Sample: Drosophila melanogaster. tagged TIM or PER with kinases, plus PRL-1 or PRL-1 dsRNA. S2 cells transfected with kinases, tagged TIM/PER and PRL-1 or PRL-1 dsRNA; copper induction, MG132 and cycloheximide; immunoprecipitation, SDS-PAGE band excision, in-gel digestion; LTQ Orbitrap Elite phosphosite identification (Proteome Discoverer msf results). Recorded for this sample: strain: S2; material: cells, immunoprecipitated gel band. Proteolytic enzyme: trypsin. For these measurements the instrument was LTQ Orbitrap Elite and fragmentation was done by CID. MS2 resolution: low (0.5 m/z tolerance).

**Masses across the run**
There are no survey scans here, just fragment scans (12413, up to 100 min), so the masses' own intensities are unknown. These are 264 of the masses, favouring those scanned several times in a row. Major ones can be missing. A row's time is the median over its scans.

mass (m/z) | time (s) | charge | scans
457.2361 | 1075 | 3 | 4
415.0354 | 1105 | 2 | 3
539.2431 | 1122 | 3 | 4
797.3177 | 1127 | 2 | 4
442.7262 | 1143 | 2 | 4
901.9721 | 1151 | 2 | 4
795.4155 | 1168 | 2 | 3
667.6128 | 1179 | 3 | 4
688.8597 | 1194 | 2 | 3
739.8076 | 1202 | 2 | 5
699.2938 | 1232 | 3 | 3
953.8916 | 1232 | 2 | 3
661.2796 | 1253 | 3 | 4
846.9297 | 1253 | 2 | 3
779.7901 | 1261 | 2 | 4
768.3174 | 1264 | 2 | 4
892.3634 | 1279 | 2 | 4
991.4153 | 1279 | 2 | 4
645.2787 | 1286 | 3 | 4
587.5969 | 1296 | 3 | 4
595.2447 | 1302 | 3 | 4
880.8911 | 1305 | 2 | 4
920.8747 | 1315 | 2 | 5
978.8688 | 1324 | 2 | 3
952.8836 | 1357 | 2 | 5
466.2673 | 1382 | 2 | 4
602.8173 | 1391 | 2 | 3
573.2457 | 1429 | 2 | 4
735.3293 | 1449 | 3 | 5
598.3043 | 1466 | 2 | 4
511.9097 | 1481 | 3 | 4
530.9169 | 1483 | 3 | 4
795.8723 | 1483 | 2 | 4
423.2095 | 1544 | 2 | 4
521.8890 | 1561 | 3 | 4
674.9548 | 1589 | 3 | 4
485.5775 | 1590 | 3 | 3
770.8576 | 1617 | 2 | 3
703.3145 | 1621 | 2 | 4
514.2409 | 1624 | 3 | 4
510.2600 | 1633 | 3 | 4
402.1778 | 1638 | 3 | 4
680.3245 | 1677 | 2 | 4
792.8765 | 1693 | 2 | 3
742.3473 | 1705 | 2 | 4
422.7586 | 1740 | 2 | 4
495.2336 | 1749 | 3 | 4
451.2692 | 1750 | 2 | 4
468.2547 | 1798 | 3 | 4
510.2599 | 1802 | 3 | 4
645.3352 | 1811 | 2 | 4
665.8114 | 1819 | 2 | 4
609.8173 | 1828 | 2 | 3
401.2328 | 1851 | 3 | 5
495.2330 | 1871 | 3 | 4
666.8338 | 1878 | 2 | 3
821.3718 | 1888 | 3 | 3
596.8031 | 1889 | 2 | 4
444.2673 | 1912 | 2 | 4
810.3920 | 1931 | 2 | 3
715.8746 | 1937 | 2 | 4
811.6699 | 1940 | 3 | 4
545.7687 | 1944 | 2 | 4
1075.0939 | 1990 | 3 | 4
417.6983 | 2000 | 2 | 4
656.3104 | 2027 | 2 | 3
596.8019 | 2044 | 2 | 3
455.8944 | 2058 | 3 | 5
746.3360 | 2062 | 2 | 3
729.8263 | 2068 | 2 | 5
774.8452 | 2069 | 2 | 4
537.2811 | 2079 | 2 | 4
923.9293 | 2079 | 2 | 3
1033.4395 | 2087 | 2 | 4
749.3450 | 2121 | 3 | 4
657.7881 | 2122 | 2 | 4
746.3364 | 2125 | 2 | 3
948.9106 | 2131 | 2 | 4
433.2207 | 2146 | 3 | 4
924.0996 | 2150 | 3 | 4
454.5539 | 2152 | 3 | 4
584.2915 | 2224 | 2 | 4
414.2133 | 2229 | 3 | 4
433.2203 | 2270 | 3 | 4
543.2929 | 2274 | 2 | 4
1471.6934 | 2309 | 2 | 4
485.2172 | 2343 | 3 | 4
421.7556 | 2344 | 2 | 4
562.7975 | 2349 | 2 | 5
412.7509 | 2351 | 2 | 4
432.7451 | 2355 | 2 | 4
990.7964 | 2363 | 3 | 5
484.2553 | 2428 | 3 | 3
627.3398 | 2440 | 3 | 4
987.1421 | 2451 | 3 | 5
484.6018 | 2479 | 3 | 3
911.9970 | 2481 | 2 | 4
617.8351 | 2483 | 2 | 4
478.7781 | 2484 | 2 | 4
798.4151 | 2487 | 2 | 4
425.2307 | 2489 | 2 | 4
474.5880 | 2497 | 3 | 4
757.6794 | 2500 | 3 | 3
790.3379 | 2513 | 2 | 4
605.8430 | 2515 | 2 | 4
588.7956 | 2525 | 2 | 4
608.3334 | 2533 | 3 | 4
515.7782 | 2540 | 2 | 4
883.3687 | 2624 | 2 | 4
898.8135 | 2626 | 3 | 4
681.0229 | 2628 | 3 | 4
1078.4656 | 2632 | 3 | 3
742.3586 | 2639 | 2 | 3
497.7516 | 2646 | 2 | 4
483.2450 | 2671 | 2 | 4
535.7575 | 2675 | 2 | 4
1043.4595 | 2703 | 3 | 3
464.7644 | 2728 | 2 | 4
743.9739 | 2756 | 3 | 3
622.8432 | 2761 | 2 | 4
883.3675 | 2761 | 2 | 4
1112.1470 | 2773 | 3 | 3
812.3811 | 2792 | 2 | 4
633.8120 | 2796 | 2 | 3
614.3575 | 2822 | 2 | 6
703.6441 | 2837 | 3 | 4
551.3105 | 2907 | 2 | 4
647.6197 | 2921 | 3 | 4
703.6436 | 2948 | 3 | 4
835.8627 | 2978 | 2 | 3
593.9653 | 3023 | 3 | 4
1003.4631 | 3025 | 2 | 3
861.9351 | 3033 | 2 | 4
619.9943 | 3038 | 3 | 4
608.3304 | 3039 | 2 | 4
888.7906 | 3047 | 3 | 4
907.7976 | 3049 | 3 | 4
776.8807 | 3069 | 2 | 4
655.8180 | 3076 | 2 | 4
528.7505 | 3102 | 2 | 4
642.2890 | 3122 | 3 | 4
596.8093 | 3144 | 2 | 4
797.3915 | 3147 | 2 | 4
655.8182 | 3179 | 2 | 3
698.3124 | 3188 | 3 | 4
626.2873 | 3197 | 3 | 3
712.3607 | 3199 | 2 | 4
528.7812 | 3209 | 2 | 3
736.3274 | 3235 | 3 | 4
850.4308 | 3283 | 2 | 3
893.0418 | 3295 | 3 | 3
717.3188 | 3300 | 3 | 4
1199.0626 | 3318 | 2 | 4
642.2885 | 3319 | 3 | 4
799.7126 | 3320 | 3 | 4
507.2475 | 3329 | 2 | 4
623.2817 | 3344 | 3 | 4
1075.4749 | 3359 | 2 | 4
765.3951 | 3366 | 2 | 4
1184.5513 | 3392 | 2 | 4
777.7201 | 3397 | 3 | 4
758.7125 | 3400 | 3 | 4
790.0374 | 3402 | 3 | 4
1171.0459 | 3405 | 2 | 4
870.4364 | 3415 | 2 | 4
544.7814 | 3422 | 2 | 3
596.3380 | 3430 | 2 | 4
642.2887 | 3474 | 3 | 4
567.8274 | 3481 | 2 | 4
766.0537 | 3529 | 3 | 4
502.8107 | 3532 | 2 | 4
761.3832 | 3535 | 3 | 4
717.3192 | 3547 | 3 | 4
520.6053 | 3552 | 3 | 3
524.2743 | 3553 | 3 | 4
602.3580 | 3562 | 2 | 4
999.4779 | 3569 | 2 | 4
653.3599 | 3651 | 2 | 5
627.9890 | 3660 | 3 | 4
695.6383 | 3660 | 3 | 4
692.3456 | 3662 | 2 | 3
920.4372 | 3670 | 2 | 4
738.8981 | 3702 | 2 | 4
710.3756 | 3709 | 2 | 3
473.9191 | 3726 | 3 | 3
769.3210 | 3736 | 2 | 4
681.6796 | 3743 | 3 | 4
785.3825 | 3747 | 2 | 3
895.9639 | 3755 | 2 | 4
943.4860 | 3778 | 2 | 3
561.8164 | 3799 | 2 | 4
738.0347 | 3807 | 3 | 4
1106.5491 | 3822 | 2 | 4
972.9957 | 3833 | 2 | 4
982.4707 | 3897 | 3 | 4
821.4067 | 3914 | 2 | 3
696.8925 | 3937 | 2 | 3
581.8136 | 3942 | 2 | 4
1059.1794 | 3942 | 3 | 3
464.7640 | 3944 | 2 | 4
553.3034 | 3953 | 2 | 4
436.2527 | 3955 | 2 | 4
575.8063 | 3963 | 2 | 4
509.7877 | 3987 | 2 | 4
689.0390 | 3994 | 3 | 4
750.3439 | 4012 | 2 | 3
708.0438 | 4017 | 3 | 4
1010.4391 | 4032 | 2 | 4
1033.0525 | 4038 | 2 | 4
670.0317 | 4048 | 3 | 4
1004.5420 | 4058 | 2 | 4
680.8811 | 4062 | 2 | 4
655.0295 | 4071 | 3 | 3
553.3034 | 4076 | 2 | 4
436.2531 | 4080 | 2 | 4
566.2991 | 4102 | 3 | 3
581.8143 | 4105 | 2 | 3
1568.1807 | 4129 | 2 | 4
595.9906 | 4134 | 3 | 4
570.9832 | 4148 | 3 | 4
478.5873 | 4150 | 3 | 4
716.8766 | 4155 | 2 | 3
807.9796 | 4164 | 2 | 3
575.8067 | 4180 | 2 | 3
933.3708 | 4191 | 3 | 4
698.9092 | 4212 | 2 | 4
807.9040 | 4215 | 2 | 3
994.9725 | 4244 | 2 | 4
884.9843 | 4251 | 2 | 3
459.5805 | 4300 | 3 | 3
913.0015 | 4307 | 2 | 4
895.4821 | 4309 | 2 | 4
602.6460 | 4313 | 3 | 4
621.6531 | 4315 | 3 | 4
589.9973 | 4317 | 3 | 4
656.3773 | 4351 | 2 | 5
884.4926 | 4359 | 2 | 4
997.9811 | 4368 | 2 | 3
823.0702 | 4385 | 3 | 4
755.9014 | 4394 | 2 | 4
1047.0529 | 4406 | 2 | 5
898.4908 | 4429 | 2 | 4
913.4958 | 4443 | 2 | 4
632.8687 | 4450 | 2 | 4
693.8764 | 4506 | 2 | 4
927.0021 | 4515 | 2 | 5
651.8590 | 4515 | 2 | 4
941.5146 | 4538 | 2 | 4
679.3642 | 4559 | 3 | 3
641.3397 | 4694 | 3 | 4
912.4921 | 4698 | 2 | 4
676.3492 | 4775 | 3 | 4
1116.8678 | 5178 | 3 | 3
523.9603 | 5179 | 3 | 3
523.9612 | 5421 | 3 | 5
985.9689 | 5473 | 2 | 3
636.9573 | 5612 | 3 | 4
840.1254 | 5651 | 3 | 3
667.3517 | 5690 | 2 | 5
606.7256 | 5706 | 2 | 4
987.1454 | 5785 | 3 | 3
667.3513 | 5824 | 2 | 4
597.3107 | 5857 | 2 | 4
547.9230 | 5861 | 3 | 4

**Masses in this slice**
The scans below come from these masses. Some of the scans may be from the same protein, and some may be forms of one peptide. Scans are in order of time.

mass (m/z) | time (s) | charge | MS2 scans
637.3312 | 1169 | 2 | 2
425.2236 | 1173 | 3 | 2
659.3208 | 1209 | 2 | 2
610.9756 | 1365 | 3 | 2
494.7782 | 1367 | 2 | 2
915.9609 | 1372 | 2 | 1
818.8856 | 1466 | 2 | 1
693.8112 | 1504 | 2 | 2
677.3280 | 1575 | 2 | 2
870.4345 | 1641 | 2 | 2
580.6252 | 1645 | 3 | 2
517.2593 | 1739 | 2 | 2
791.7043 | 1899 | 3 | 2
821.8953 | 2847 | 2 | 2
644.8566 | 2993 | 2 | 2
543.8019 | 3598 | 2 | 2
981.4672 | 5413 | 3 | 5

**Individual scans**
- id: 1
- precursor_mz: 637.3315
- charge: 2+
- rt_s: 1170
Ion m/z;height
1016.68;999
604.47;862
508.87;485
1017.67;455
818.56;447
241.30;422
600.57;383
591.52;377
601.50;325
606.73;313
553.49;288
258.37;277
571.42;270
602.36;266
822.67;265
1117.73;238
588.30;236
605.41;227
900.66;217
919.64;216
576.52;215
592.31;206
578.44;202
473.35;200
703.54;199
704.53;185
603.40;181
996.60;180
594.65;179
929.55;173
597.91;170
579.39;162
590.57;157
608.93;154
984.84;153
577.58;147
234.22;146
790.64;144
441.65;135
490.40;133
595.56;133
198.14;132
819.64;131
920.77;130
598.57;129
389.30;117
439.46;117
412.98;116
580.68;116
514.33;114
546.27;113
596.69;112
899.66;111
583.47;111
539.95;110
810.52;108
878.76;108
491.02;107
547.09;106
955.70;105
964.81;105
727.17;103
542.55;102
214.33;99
First choice: TRPTGGGASGGISR (prob. 0.90)
Source protein: Ataxin-2 homolog (Atx2, Q8SWR8)
Peak identities: 241.30 b2-NH3+, 258.37 b2+, 439.46 b4-NH3+, 508.87 y12++, 542.55 a6+, 553.49 b6-NH3+, 576.52 y6+, 704.53 y8+, 818.56 y10+, 819.64 y10+ M+1, 899.66 b11+, 919.64 y11+, 920.77 y11+ M+1, 1016.68 y12+, 1017.67 y12+ M+1

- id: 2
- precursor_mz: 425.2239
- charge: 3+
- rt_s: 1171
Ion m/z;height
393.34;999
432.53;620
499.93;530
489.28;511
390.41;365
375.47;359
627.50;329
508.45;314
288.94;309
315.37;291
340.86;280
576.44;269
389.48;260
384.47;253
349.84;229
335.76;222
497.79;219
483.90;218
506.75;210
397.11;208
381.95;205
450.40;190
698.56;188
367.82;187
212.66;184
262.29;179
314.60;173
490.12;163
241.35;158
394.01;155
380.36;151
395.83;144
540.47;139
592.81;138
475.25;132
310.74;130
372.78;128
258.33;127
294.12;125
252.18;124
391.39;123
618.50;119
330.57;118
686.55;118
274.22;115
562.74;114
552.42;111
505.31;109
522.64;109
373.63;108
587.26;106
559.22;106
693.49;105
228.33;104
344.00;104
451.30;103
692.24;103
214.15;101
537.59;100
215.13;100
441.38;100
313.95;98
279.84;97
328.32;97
First choice: TRPTGGGASGGISR (prob. 0.99)
Source protein: Ataxin-2 homolog (Atx2, Q8SWR8)
Peak identities: 258.33 b2+, 262.29 y2+, 288.94 y6++, 314.60 b7++, 349.84 b8++, 375.47 y3+, 393.34 b9++, 432.53 y4+, 450.40 b11++, 489.28 y5+, 490.12 y5+ M+1, 576.44 y6+, 587.26 y13++, 627.50 b7+, 698.56 b8+

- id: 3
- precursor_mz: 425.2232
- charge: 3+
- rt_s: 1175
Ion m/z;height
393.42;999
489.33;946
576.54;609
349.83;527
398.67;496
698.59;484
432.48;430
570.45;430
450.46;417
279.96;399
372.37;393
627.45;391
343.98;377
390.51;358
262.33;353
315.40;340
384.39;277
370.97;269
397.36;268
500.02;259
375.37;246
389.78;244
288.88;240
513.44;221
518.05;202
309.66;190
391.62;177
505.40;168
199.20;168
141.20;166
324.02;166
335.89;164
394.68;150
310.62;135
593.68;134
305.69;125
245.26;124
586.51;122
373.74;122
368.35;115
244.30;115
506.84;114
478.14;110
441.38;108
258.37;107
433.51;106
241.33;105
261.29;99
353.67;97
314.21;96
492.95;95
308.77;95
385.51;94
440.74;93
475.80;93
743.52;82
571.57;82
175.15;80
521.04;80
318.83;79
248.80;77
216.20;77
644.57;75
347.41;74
The same precursor as scan 2 and at about the same time. Recurring here: scan 2's b8++, b9++, b11++, y2+, y3+, y4+, y5+ and y6+.
First choice: TRPTGGGASGGISR (prob. 0.99)
Source protein: Ataxin-2 homolog (Atx2, Q8SWR8)
Peak identities: 175.15 y1+, 244.30 y2-H2O+, 245.26 y2-NH3+ or y5++, 258.37 b2+, 262.33 y2+, 314.21 b7++, 349.83 b8++, 375.37 y3+, 393.42 b9++, 432.48 y4+, 433.51 y4+ M+1, 450.46 b11++, 489.33 y5+, 506.84 b12++, 513.44 b5+, 570.45 b6+, 571.57 b6+ M+1, 576.54 y6+, 627.45 b7+, 698.59 b8+

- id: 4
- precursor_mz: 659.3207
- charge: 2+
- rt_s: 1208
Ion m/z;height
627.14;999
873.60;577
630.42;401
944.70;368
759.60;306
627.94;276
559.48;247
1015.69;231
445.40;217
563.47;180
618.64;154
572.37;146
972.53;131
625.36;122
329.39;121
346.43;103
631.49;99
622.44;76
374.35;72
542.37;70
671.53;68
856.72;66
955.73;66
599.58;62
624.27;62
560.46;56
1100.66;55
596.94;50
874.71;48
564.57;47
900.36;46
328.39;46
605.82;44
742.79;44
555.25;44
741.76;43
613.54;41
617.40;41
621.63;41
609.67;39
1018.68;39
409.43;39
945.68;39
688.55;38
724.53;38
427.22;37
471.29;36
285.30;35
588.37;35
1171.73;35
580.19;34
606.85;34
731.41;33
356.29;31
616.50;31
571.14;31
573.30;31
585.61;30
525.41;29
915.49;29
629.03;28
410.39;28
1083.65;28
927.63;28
First choice: SSQAANEANVQAK (prob. 0.99)
Source protein: Kismet, isoform C (kis, B7Z002)
Peak identities: 285.30 b3-H2O+, 328.39 y3-H2O+, 329.39 y3-NH3+, 346.43 y3+, 356.29 b4-H2O+, 374.35 b4+, 445.40 b5+ or y4+, 559.48 y5+, 560.46 y5+ M+1, 563.47 y11-H2O++, 572.37 y11++, 613.54 y6-NH3+, 630.42 y6+, 631.49 y6+ M+1, 671.53 b7-NH3+, 688.55 b7+, 759.60 y7+, 873.60 y8+, 874.71 y8+ M+1, 927.63 y9-NH3+, 944.70 y9+, 945.68 y9+ M+1, 972.53 b10+, 1015.69 y10+, 1083.65 b11-NH3+, 1100.66 b11+, 1171.73 b12+

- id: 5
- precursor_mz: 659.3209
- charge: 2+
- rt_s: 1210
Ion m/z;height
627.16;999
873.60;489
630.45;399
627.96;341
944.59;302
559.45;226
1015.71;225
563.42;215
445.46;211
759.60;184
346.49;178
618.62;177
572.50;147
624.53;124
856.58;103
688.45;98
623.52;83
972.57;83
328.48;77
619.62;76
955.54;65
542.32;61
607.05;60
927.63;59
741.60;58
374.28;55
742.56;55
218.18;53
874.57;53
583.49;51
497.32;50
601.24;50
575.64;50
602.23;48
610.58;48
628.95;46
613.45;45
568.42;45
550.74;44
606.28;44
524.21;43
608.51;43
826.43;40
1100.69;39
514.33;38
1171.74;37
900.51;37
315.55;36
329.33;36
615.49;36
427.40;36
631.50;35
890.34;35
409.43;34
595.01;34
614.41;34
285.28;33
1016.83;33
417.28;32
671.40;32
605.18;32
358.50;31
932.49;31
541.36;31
The same precursor as scan 4 and at about the same time. Shared peaks include scan 4's b12+, y3+, y6+, y7+, y8+, y9+, y10+ and y11++.
First choice: SSQAANEANVQAK (prob. 0.99)
Source protein: Kismet, isoform C (kis, B7Z002)
Peak identities: 218.18 y2+, 285.28 b3-H2O+, 346.49 y3+, 374.28 b4+, 445.46 y4+ or b5+, 559.45 y5+ or b6+, 563.42 y11-H2O++, 572.50 y11++, 613.45 y6-NH3+, 630.45 y6+, 631.50 y6+ M+1, 671.40 b7-NH3+, 688.45 b7+, 759.60 y7+, 856.58 y8-NH3+ or b9-NH3+, 873.60 y8+, 874.57 y8+ M+1, 927.63 y9-NH3+, 944.59 y9+, 955.54 b10-NH3+, 972.57 b10+, 1015.71 y10+, 1016.83 y10+ M+1, 1100.69 b11+, 1171.74 b12+

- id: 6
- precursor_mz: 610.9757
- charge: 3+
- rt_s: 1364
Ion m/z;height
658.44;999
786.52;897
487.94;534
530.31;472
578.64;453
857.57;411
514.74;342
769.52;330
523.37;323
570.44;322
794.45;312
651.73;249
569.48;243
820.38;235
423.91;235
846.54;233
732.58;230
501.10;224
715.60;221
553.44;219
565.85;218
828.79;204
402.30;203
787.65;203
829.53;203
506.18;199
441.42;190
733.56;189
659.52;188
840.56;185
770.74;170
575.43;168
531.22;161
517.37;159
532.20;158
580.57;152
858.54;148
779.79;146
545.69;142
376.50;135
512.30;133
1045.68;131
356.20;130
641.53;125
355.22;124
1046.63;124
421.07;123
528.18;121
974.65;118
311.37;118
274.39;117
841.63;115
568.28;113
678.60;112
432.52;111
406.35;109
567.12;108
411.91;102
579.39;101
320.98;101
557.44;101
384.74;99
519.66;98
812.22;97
First choice: KPSQQYNQAQQQQVR (prob. 0.99)
Source protein: ubiquitinyl hydrolase 1 (Usp10, Q9W0L7)
Peak identities: 274.39 y2+, 402.30 y3+, 423.91 b7++, 441.42 b4+, 487.94 b8++, 523.37 b9++, 530.31 y4+, 531.22 y4+ M+1, 569.48 b5+, 658.44 y5+, 659.52 y5+ M+1, 715.60 b12++, 769.52 y6-NH3+, 786.52 y6+, 787.65 y6+ M+1, 840.56 y7-NH3+, 841.63 y7-NH3+ M+1, 846.54 b7+, 857.57 y7+, 858.54 y7+ M+1, 974.65 b8+, 1045.68 b9+

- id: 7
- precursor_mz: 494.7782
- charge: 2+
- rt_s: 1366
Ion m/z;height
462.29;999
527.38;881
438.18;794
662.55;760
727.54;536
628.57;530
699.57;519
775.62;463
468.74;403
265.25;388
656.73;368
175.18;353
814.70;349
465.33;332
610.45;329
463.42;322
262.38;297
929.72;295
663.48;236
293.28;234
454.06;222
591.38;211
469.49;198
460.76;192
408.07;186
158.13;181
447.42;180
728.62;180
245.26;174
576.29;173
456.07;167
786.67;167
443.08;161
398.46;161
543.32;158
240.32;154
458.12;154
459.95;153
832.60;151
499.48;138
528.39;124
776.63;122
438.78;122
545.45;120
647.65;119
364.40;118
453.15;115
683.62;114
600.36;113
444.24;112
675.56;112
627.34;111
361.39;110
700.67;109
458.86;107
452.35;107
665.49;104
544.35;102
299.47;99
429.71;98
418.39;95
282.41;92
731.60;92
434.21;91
First choice: RLKEAESR (prob. 0.95)
Source protein: AT07178p (CG30484;CG30485, Q8MZE9)
Peak identities: 175.18 y1+, 245.26 y2-NH3+, 262.38 y2+, 398.46 b3+, 462.29 y4+, 463.42 y4+ M+1, 499.48 a4+, 527.38 b4+, 528.39 b4+ M+1, 591.38 y5+, 727.54 b6+, 728.62 b6+ M+1, 832.60 y7+

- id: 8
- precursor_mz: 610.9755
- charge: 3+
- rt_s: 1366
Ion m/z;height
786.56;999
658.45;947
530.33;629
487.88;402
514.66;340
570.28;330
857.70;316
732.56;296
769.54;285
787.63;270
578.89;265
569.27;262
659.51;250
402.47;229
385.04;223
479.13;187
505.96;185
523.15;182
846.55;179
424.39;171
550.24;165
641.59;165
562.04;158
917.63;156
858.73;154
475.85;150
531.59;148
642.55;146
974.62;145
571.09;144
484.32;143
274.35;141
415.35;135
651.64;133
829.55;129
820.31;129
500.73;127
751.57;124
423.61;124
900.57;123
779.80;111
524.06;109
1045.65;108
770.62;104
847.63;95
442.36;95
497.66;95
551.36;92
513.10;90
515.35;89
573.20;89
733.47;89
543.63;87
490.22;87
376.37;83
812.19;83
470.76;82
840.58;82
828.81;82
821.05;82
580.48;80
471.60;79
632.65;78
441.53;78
The same precursor as scan 6 and at about the same time. Shared peaks include scan 6's b8++, b9+, y2+, y3+, y4+, y5+, y6+ and y7+.
First choice: KPSQQYNQAQQQQVR (prob. 0.99)
Source protein: ubiquitinyl hydrolase 1 (Usp10, Q9W0L7)
Peak identities: 274.35 y2+, 402.47 y3+, 441.53 b4+, 487.88 b8++, 514.66 b9-H2O++, 530.33 y4+, 651.64 b11++, 658.45 y5+, 659.51 y5+ M+1, 732.56 b6+, 733.47 b6+ M+1, 769.54 y6-NH3+, 770.62 y6-NH3+ M+1, 779.80 b13++, 786.56 y6+, 787.63 y6+ M+1, 846.55 b7+, 847.63 b7+ M+1, 857.70 y7+, 858.73 y7+ M+1, 974.62 b8+, 1045.65 b9+

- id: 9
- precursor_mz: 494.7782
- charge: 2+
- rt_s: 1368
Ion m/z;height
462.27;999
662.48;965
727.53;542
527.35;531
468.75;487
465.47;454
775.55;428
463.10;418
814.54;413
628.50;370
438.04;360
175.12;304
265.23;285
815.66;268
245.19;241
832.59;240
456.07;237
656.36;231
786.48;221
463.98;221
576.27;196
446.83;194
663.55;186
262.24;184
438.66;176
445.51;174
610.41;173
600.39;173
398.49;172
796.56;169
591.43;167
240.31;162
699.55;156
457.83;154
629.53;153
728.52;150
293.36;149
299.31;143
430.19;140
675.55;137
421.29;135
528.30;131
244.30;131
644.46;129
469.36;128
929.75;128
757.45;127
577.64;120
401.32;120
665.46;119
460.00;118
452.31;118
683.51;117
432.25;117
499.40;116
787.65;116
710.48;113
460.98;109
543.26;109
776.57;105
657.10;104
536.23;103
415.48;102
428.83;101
Same precursor as scan 7 and at about the same time. Recurring here: scan 7's b3+, b4+, b6+, y1+, y2+, y4+, y5+ and y7+.
First choice: RLKEAESR (prob. 0.98)
Source protein: AT07178p (CG30484;CG30485, Q8MZE9)
Peak identities: 175.12 y1+, 245.19 y2-NH3+, 262.24 y2+, 398.49 b3+, 462.27 y4+, 463.10 y4+ M+1, 527.35 b4+, 528.30 b4+ M+1, 591.43 y5+, 710.48 b6-NH3+, 727.53 b6+, 728.52 b6+ M+1, 796.56 b7-H2O+, 814.54 b7+, 815.66 b7+ M+1, 832.59 y7+

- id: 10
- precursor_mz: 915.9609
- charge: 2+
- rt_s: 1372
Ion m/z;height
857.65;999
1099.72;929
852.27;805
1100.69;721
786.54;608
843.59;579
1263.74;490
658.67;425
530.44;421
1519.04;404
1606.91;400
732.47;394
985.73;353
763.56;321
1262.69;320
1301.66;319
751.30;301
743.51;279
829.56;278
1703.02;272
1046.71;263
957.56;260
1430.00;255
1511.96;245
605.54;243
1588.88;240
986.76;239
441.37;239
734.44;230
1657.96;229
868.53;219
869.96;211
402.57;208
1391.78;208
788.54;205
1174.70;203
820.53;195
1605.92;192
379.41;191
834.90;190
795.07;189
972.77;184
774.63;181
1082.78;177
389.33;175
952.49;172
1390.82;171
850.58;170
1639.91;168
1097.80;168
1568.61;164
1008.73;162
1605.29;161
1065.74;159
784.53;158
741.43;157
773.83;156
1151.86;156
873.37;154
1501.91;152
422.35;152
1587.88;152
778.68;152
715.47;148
The same neutral mass as scan 6, in a different charge state and at about the same time. Shared peaks include that scan's b4+, y3+, y4+, y5+, y6+ and y7+.
First choice: KPSQQYNQAQQQQVR (prob. 0.99)
Source protein: ubiquitinyl hydrolase 1 (Usp10, Q9W0L7)
Peak identities: 402.57 y3+, 441.37 b4+, 530.44 y4+, 658.67 y5+, 715.47 b6-NH3+, 732.47 b6+, 786.54 y6+, 829.56 b7-NH3+, 852.27 y14++, 857.65 y7+, 957.56 b8-NH3+, 985.73 y8+, 986.76 y8+ M+1, 1082.78 y9-NH3+, 1099.72 y9+, 1100.69 y9+ M+1, 1262.69 y10+, 1301.66 b11+, 1390.82 y11+, 1430.00 b12+, 1501.91 y12-NH3+, 1519.04 y12+, 1587.88 y13-H2O+, 1588.88 y13-NH3+, 1605.92 y13+, 1639.91 b14-NH3+, 1703.02 y14+

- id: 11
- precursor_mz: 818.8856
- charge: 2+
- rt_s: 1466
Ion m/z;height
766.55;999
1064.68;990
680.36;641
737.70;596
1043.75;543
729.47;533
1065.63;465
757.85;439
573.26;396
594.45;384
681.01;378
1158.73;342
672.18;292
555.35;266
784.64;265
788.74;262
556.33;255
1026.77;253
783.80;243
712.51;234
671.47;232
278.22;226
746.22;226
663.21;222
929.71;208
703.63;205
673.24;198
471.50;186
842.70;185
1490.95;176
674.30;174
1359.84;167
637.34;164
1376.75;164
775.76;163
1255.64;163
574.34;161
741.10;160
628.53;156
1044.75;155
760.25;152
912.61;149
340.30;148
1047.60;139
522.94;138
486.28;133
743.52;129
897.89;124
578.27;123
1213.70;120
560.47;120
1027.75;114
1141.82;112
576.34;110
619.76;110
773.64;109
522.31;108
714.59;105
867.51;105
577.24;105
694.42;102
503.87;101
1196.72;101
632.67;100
First choice: YNSNDNSLRPTNNK (prob. 0.99)
Source protein: Ataxin-2 homolog (Atx2, Q8SWR8)
Peak identities: 278.22 b2+, 573.26 y5+, 574.34 y5+ M+1, 576.34 b5-H2O+, 594.45 b5+, 680.36 y12++ or a6+, 712.51 y6-NH3+, 729.47 y6+, 737.70 y13++, 842.70 y7+, 912.61 y8-NH3+, 929.71 y8+, 1043.75 y9+, 1044.75 y9+ M+1, 1047.60 b9-NH3+, 1064.68 b9+, 1065.63 b9+ M+1, 1158.73 y10+, 1359.84 y12+, 1376.75 b12+, 1490.95 b13+

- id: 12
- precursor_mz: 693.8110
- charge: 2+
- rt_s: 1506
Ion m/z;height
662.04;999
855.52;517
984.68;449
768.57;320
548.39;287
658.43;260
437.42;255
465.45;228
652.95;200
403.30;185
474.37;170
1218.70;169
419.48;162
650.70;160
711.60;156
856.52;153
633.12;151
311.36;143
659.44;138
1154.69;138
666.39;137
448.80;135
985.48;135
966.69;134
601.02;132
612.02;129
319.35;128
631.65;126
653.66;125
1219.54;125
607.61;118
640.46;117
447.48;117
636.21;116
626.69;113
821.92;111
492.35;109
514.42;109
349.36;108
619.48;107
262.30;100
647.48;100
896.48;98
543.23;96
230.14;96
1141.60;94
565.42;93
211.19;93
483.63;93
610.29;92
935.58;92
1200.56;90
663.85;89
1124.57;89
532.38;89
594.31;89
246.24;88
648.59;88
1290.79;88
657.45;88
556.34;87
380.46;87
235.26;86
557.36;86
First choice: PASM[+15.9949]ESGYGSSAVK (prob. 0.90); or P[+15.9949]ASMESGYGSSAVK (prob. 0.10)
Source protein: Kismet, isoform C (kis, B7Z002)
Peak identities (first sequence): 246.24 y2+, 403.30 b4+, 474.37 y5-NH3+, 514.42 b5-H2O+, 532.38 b5+, 548.39 y6+, 619.48 b6+, 658.43 b7-H2O+, 659.44 b7-H2O+ M+1, 711.60 y7+, 768.57 y8+, 855.52 y9+, 856.52 y9+ M+1, 896.48 b9+, 984.68 y10+, 1141.60 b12+, 1218.70 y12+, 1219.54 y12+ M+1

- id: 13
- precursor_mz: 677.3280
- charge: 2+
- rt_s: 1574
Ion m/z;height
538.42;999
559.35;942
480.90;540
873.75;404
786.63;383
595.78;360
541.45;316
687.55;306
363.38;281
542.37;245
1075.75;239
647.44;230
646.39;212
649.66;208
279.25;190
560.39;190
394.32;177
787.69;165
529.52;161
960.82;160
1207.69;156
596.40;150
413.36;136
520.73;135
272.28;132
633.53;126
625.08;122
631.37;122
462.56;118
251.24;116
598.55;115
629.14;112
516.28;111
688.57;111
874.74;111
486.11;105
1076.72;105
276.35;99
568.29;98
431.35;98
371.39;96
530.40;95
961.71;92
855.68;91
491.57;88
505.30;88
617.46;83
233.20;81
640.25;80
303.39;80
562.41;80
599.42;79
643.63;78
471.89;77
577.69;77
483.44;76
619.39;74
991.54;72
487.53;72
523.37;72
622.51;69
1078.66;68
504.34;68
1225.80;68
First choice: YDDSSVKPVSEK (prob. 0.99)
Source protein: ubiquitinyl hydrolase 1 (Usp10, Q9W0L7)
Peak identities: 251.24 a2+, 276.35 y2+, 279.25 b2+, 363.38 y3+, 394.32 b3+, 462.56 y4+, 471.89 y9-H2O++, 480.90 y9++, 538.42 y10++, 541.45 y5-H2O+, 559.35 y5+, 560.39 y5+ M+1, 568.29 b5+, 687.55 y6+, 688.57 y6+ M+1, 786.63 y7+, 787.69 y7+ M+1, 855.68 y8-H2O+, 873.75 y8+, 874.74 y8+ M+1, 960.82 y9+, 961.71 y9+ M+1, 991.54 b9+, 1075.75 y10+, 1076.72 y10+ M+1, 1078.66 b10+, 1207.69 b11+

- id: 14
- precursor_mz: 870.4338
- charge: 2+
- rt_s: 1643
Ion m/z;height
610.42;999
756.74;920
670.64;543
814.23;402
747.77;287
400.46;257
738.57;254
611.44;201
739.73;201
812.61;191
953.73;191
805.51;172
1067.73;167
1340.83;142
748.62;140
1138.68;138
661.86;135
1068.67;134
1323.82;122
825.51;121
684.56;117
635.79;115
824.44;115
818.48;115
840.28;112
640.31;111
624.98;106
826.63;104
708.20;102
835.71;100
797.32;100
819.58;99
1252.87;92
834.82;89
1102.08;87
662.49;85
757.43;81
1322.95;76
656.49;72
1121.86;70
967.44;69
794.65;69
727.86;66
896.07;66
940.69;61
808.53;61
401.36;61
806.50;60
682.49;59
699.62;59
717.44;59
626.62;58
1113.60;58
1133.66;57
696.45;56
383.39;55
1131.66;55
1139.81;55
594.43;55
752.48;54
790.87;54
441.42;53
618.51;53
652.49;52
First choice: LN[+0.9840]GDSNANTNKPLPQR (prob. 0.98)
Source protein: Ataxin-2 homolog (Atx2, Q8SWR8)
Peak identities: 400.46 y3+, 610.42 y5+, 611.44 y5+ M+1, 656.49 b7-NH3+, 670.64 y12++, 738.57 y6+, 756.74 y14++, 814.23 y15++, 953.73 y8+, 1067.73 y9+, 1068.67 y9+ M+1, 1113.60 b11-NH3+, 1121.86 y10-NH3+, 1138.68 y10+, 1139.81 y10+ M+1, 1252.87 y11+, 1323.82 b13-NH3+, 1340.83 b13+

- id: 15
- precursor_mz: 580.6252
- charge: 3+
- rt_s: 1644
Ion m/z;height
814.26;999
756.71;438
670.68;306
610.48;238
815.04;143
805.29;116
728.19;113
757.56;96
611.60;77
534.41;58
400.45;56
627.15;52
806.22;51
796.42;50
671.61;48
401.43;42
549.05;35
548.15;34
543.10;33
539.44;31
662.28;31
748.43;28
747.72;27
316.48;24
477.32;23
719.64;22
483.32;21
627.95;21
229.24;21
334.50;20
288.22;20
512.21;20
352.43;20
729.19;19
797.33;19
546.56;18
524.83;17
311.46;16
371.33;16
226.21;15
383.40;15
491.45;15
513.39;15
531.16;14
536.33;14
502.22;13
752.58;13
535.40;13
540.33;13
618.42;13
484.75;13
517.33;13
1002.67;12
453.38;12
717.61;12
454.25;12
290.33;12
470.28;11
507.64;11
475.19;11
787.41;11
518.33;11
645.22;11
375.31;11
Same neutral mass as scan 14, in a different charge state and at about the same time. The peaks in common include that scan's y3+, y5+, y12++, y14++ and y15++.
First choice: LN[+0.9840]GDSNANTNKPLPQR (prob. 0.90)
Source protein: Ataxin-2 homolog (Atx2, Q8SWR8)
Peak identities: 229.24 b2+, 400.45 y3+, 477.32 y8++, 534.41 y9++, 610.48 y5+, 611.60 y5+ M+1, 627.15 y11++, 670.68 y12++, 728.19 y13++, 747.72 y14-H2O++, 756.71 y14++, 805.29 y15-H2O++, 814.26 y15++

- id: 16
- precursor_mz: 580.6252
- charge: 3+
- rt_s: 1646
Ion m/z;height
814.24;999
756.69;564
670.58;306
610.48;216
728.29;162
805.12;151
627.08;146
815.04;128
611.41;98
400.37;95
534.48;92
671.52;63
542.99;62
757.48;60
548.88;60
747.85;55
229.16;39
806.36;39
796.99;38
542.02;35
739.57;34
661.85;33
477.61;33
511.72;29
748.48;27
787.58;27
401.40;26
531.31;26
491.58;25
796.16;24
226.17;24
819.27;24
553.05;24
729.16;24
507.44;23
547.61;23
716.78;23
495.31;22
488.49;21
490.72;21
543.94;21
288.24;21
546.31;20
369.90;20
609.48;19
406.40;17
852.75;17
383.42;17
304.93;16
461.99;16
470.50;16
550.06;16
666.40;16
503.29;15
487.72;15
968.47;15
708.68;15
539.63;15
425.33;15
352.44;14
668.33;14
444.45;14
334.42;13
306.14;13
Same precursor as scan 15 and at about the same time. The peaks in common include scan 15's y5+, y8++, y9++, y11++, y12++, y13++, y14++ and y15++.
First choice: LN[+0.9840]GDSNANTNKPLPQR (prob. 0.85)
Source protein: Ataxin-2 homolog (Atx2, Q8SWR8)
Peak identities: 229.16 b2+, 400.37 y3+, 477.61 y8++, 534.48 y9++, 610.48 y5+, 611.41 y5+ M+1, 627.08 y11++, 670.58 y12++, 728.29 y13++, 756.69 y14++, 787.58 b8+, 805.12 y15-H2O++, 814.24 y15++

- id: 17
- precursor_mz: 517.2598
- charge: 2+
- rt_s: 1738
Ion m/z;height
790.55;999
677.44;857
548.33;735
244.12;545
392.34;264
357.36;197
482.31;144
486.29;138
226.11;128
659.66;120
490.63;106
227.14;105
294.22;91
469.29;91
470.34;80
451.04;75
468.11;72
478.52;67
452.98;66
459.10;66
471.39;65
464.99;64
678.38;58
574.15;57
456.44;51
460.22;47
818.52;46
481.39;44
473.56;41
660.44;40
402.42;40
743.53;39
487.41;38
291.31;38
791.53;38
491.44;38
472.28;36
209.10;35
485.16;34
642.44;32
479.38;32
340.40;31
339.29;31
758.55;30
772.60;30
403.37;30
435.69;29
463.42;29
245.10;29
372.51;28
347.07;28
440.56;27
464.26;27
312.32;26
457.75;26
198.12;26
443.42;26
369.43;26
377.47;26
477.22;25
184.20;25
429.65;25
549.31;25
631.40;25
First choice: DQLEGVTGSK (prob. 0.99)
Source protein: ubiquitinyl hydrolase 1 (Usp10, Q9W0L7)
Peak identities: 226.11 b2-H2O+, 244.12 b2+, 291.31 y3+, 357.36 b3+, 392.34 y4+, 469.29 b4-NH3+, 486.29 b4+, 487.41 b4+ M+1, 548.33 y6+, 549.31 y6+ M+1, 642.44 b6+, 677.44 y7+, 678.38 y7+ M+1, 743.53 b7+, 790.55 y8+, 791.53 y8+ M+1

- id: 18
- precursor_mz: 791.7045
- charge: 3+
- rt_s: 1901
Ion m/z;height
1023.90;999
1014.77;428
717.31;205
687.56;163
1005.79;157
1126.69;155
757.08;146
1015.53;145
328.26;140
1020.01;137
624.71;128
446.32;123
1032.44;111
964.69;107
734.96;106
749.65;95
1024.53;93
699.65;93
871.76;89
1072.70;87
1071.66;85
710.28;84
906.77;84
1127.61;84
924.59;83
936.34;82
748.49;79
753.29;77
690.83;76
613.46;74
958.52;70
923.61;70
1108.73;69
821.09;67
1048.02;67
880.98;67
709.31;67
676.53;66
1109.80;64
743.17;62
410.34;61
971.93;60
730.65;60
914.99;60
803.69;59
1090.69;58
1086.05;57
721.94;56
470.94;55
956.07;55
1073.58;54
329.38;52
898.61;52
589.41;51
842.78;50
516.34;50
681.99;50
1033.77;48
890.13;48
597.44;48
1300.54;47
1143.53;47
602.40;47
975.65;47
First choice: NNVPTGGSNVSVSQGGN[+0.9840]GNSVGQNK (prob. 0.80); or NNVPTGGSNVSVSQGGNGN[+0.9840]SVGQNK (prob. 0.05)
Source protein: Ataxin-2 homolog (Atx2, Q8SWR8)
Peak identities (first sequence): 328.26 b3+, 446.32 y4+, 624.71 y13++, 710.28 b8-NH3+, 717.31 y15++, 871.76 b19++, 914.99 b20++, 924.59 y20++, 958.52 y10-NH3+, 964.69 b21++, 1014.77 y22-H2O++, 1023.90 y22++, 1032.44 y11+, 1126.69 b12+, 1127.61 b12+ M+1

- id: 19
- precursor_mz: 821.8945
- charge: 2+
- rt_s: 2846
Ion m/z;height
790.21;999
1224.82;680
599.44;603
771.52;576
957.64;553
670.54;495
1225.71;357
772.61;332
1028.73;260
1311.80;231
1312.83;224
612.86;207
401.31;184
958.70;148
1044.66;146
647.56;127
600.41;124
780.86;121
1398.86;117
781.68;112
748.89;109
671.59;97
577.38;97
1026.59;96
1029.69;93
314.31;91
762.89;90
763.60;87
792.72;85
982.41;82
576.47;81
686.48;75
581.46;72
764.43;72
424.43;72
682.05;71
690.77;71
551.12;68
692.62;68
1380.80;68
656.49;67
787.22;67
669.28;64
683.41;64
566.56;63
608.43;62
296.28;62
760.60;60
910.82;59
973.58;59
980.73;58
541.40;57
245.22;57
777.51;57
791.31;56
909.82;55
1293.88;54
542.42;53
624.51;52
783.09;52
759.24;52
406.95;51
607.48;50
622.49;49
First choice: M[+15.9949]PSSPVAWTAPTPER (prob. 0.99)
Source protein: ubiquitinyl hydrolase 1 (Usp10, Q9W0L7)
Peak identities: 245.22 b2+, 314.31 b3-H2O+, 401.31 b4-H2O+ or y3+, 581.46 y5-H2O+, 599.44 y5+, 600.41 y5+ M+1, 612.86 y11++, 647.56 y12-H2O++, 656.49 y12++, 670.54 y6+, 671.59 y6+ M+1, 686.48 b7+, 771.52 y7+, 772.61 y7+ M+1, 957.64 y8+, 958.70 y8+ M+1, 973.58 b9+, 1026.59 b10-H2O+, 1028.73 y9+, 1029.69 y9+ M+1, 1044.66 b10+, 1224.82 y11+, 1225.71 y11+ M+1, 1293.88 y12-H2O+, 1311.80 y12+, 1312.83 y12+ M+1, 1380.80 y13-H2O+, 1398.86 y13+

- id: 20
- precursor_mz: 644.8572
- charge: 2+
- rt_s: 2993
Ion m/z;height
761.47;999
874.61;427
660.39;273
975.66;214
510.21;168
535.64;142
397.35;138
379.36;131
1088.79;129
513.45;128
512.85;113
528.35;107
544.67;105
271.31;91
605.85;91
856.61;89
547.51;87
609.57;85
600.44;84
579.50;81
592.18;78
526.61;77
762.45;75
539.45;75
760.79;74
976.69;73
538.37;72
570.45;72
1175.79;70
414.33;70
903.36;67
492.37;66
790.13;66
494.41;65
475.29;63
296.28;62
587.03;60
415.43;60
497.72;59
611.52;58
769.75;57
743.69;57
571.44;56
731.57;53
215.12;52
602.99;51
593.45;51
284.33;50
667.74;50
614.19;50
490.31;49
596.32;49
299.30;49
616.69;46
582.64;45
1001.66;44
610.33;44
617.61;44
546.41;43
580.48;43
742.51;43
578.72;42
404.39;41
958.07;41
First choice: ISLTITNAADAAK (prob. 0.99)
Source protein: Kismet, isoform C (kis, B7Z002)
Peak identities: 271.31 y3-H2O+, 296.28 b3-H2O+, 397.35 b4-H2O+, 404.39 y4+, 475.29 y5+, 528.35 b5+ or y6-H2O+, 546.41 y6+, 579.50 y12-H2O++, 611.52 b6-H2O+, 660.39 y7+, 761.47 y8+, 762.45 y8+ M+1, 856.61 y9-H2O+, 874.61 y9+, 975.66 y10+, 976.69 y10+ M+1, 1088.79 y11+, 1175.79 y12+

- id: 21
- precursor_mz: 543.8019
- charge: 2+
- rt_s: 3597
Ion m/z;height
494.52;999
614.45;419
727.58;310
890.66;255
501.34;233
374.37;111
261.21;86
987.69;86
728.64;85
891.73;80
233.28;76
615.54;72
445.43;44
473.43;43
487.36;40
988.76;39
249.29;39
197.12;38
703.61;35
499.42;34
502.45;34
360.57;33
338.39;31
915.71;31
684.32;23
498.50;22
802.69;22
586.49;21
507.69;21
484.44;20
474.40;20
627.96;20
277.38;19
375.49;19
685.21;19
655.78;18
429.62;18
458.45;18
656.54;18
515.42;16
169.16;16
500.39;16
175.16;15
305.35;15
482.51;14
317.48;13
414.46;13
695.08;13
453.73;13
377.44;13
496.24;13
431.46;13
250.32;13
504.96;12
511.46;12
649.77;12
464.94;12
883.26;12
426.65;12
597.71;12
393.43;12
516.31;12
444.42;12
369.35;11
First choice: VPYLLYYR (prob. 0.99)
Source protein: ubiquitinyl hydrolase 1 (Usp10, Q9W0L7)
Peak identities: 338.39 y2+, 445.43 a4+, 473.43 b4+, 484.44 y3-NH3+, 494.52 y7++, 501.34 y3+, 502.45 y3+ M+1, 586.49 b5+, 614.45 y4+, 615.54 y4+ M+1, 727.58 y5+, 728.64 y5+ M+1, 890.66 y6+, 891.73 y6+ M+1, 987.69 y7+, 988.76 y7+ M+1

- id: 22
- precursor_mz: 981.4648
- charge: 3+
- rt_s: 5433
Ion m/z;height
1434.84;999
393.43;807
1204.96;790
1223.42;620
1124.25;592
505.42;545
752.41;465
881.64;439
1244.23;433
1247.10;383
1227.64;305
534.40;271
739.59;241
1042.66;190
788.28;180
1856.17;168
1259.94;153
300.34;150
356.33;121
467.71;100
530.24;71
First choice: none found

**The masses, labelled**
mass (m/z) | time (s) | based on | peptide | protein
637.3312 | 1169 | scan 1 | TRPTGGGASGGISR | Atx2
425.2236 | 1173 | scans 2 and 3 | TRPTGGGASGGISR | Atx2
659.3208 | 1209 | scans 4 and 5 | SSQAANEANVQAK | kis
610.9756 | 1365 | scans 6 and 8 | KPSQQYNQAQQQQVR | Usp10
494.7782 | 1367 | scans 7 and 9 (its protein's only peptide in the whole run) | RLKEAESR | AT07178p (Q8MZE9) (rests on one peptide)
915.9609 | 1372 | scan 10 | KPSQQYNQAQQQQVR | Usp10
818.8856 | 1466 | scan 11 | YNSNDNSLRPTNNK | Atx2
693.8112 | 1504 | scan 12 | PASM[+15.9949]ESGYGSSAVK (site uncertain) | kis
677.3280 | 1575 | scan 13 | YDDSSVKPVSEK | Usp10
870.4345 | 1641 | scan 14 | LN[+0.9840]GDSNANTNKPLPQR | Atx2
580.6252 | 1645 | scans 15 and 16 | LN[+0.9840]GDSNANTNKPLPQR | Atx2
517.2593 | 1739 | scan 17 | DQLEGVTGSK | Usp10
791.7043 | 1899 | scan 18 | NNVPTGGSNVSVSQGGN[+0.9840]GNSVGQNK (site uncertain) | Atx2
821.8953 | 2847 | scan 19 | M[+15.9949]PSSPVAWTAPTPER | Usp10
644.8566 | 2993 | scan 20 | ISLTITNAADAAK | kis
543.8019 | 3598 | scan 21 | VPYLLYYR | Usp10
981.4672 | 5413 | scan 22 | unlabelled | -

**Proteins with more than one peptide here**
- Scans 1, 2, 3, 11, 14, 15, 16 and 18: 4 peptides of Ataxin-2 homolog (Atx2, Q8SWR8). These scans cover residues 9-36, 419-443 and 483-498 of its 1084 residues.
- Scans 4, 5, 12 and 20: 3 peptides of Kismet, isoform C (kis, B7Z002). These scans cover residues 4627-4640, 5057-5069 and 5377-5389 of its 5517 residues.
- Scans 6, 8, 10, 13, 17, 19 and 21: 5 peptides of ubiquitinyl hydrolase 1 (Usp10, Q9W0L7). These scans cover residues 680-694, 815-829, 1344-1353, 1452-1463 and 1473-1480 of its 1517 residues.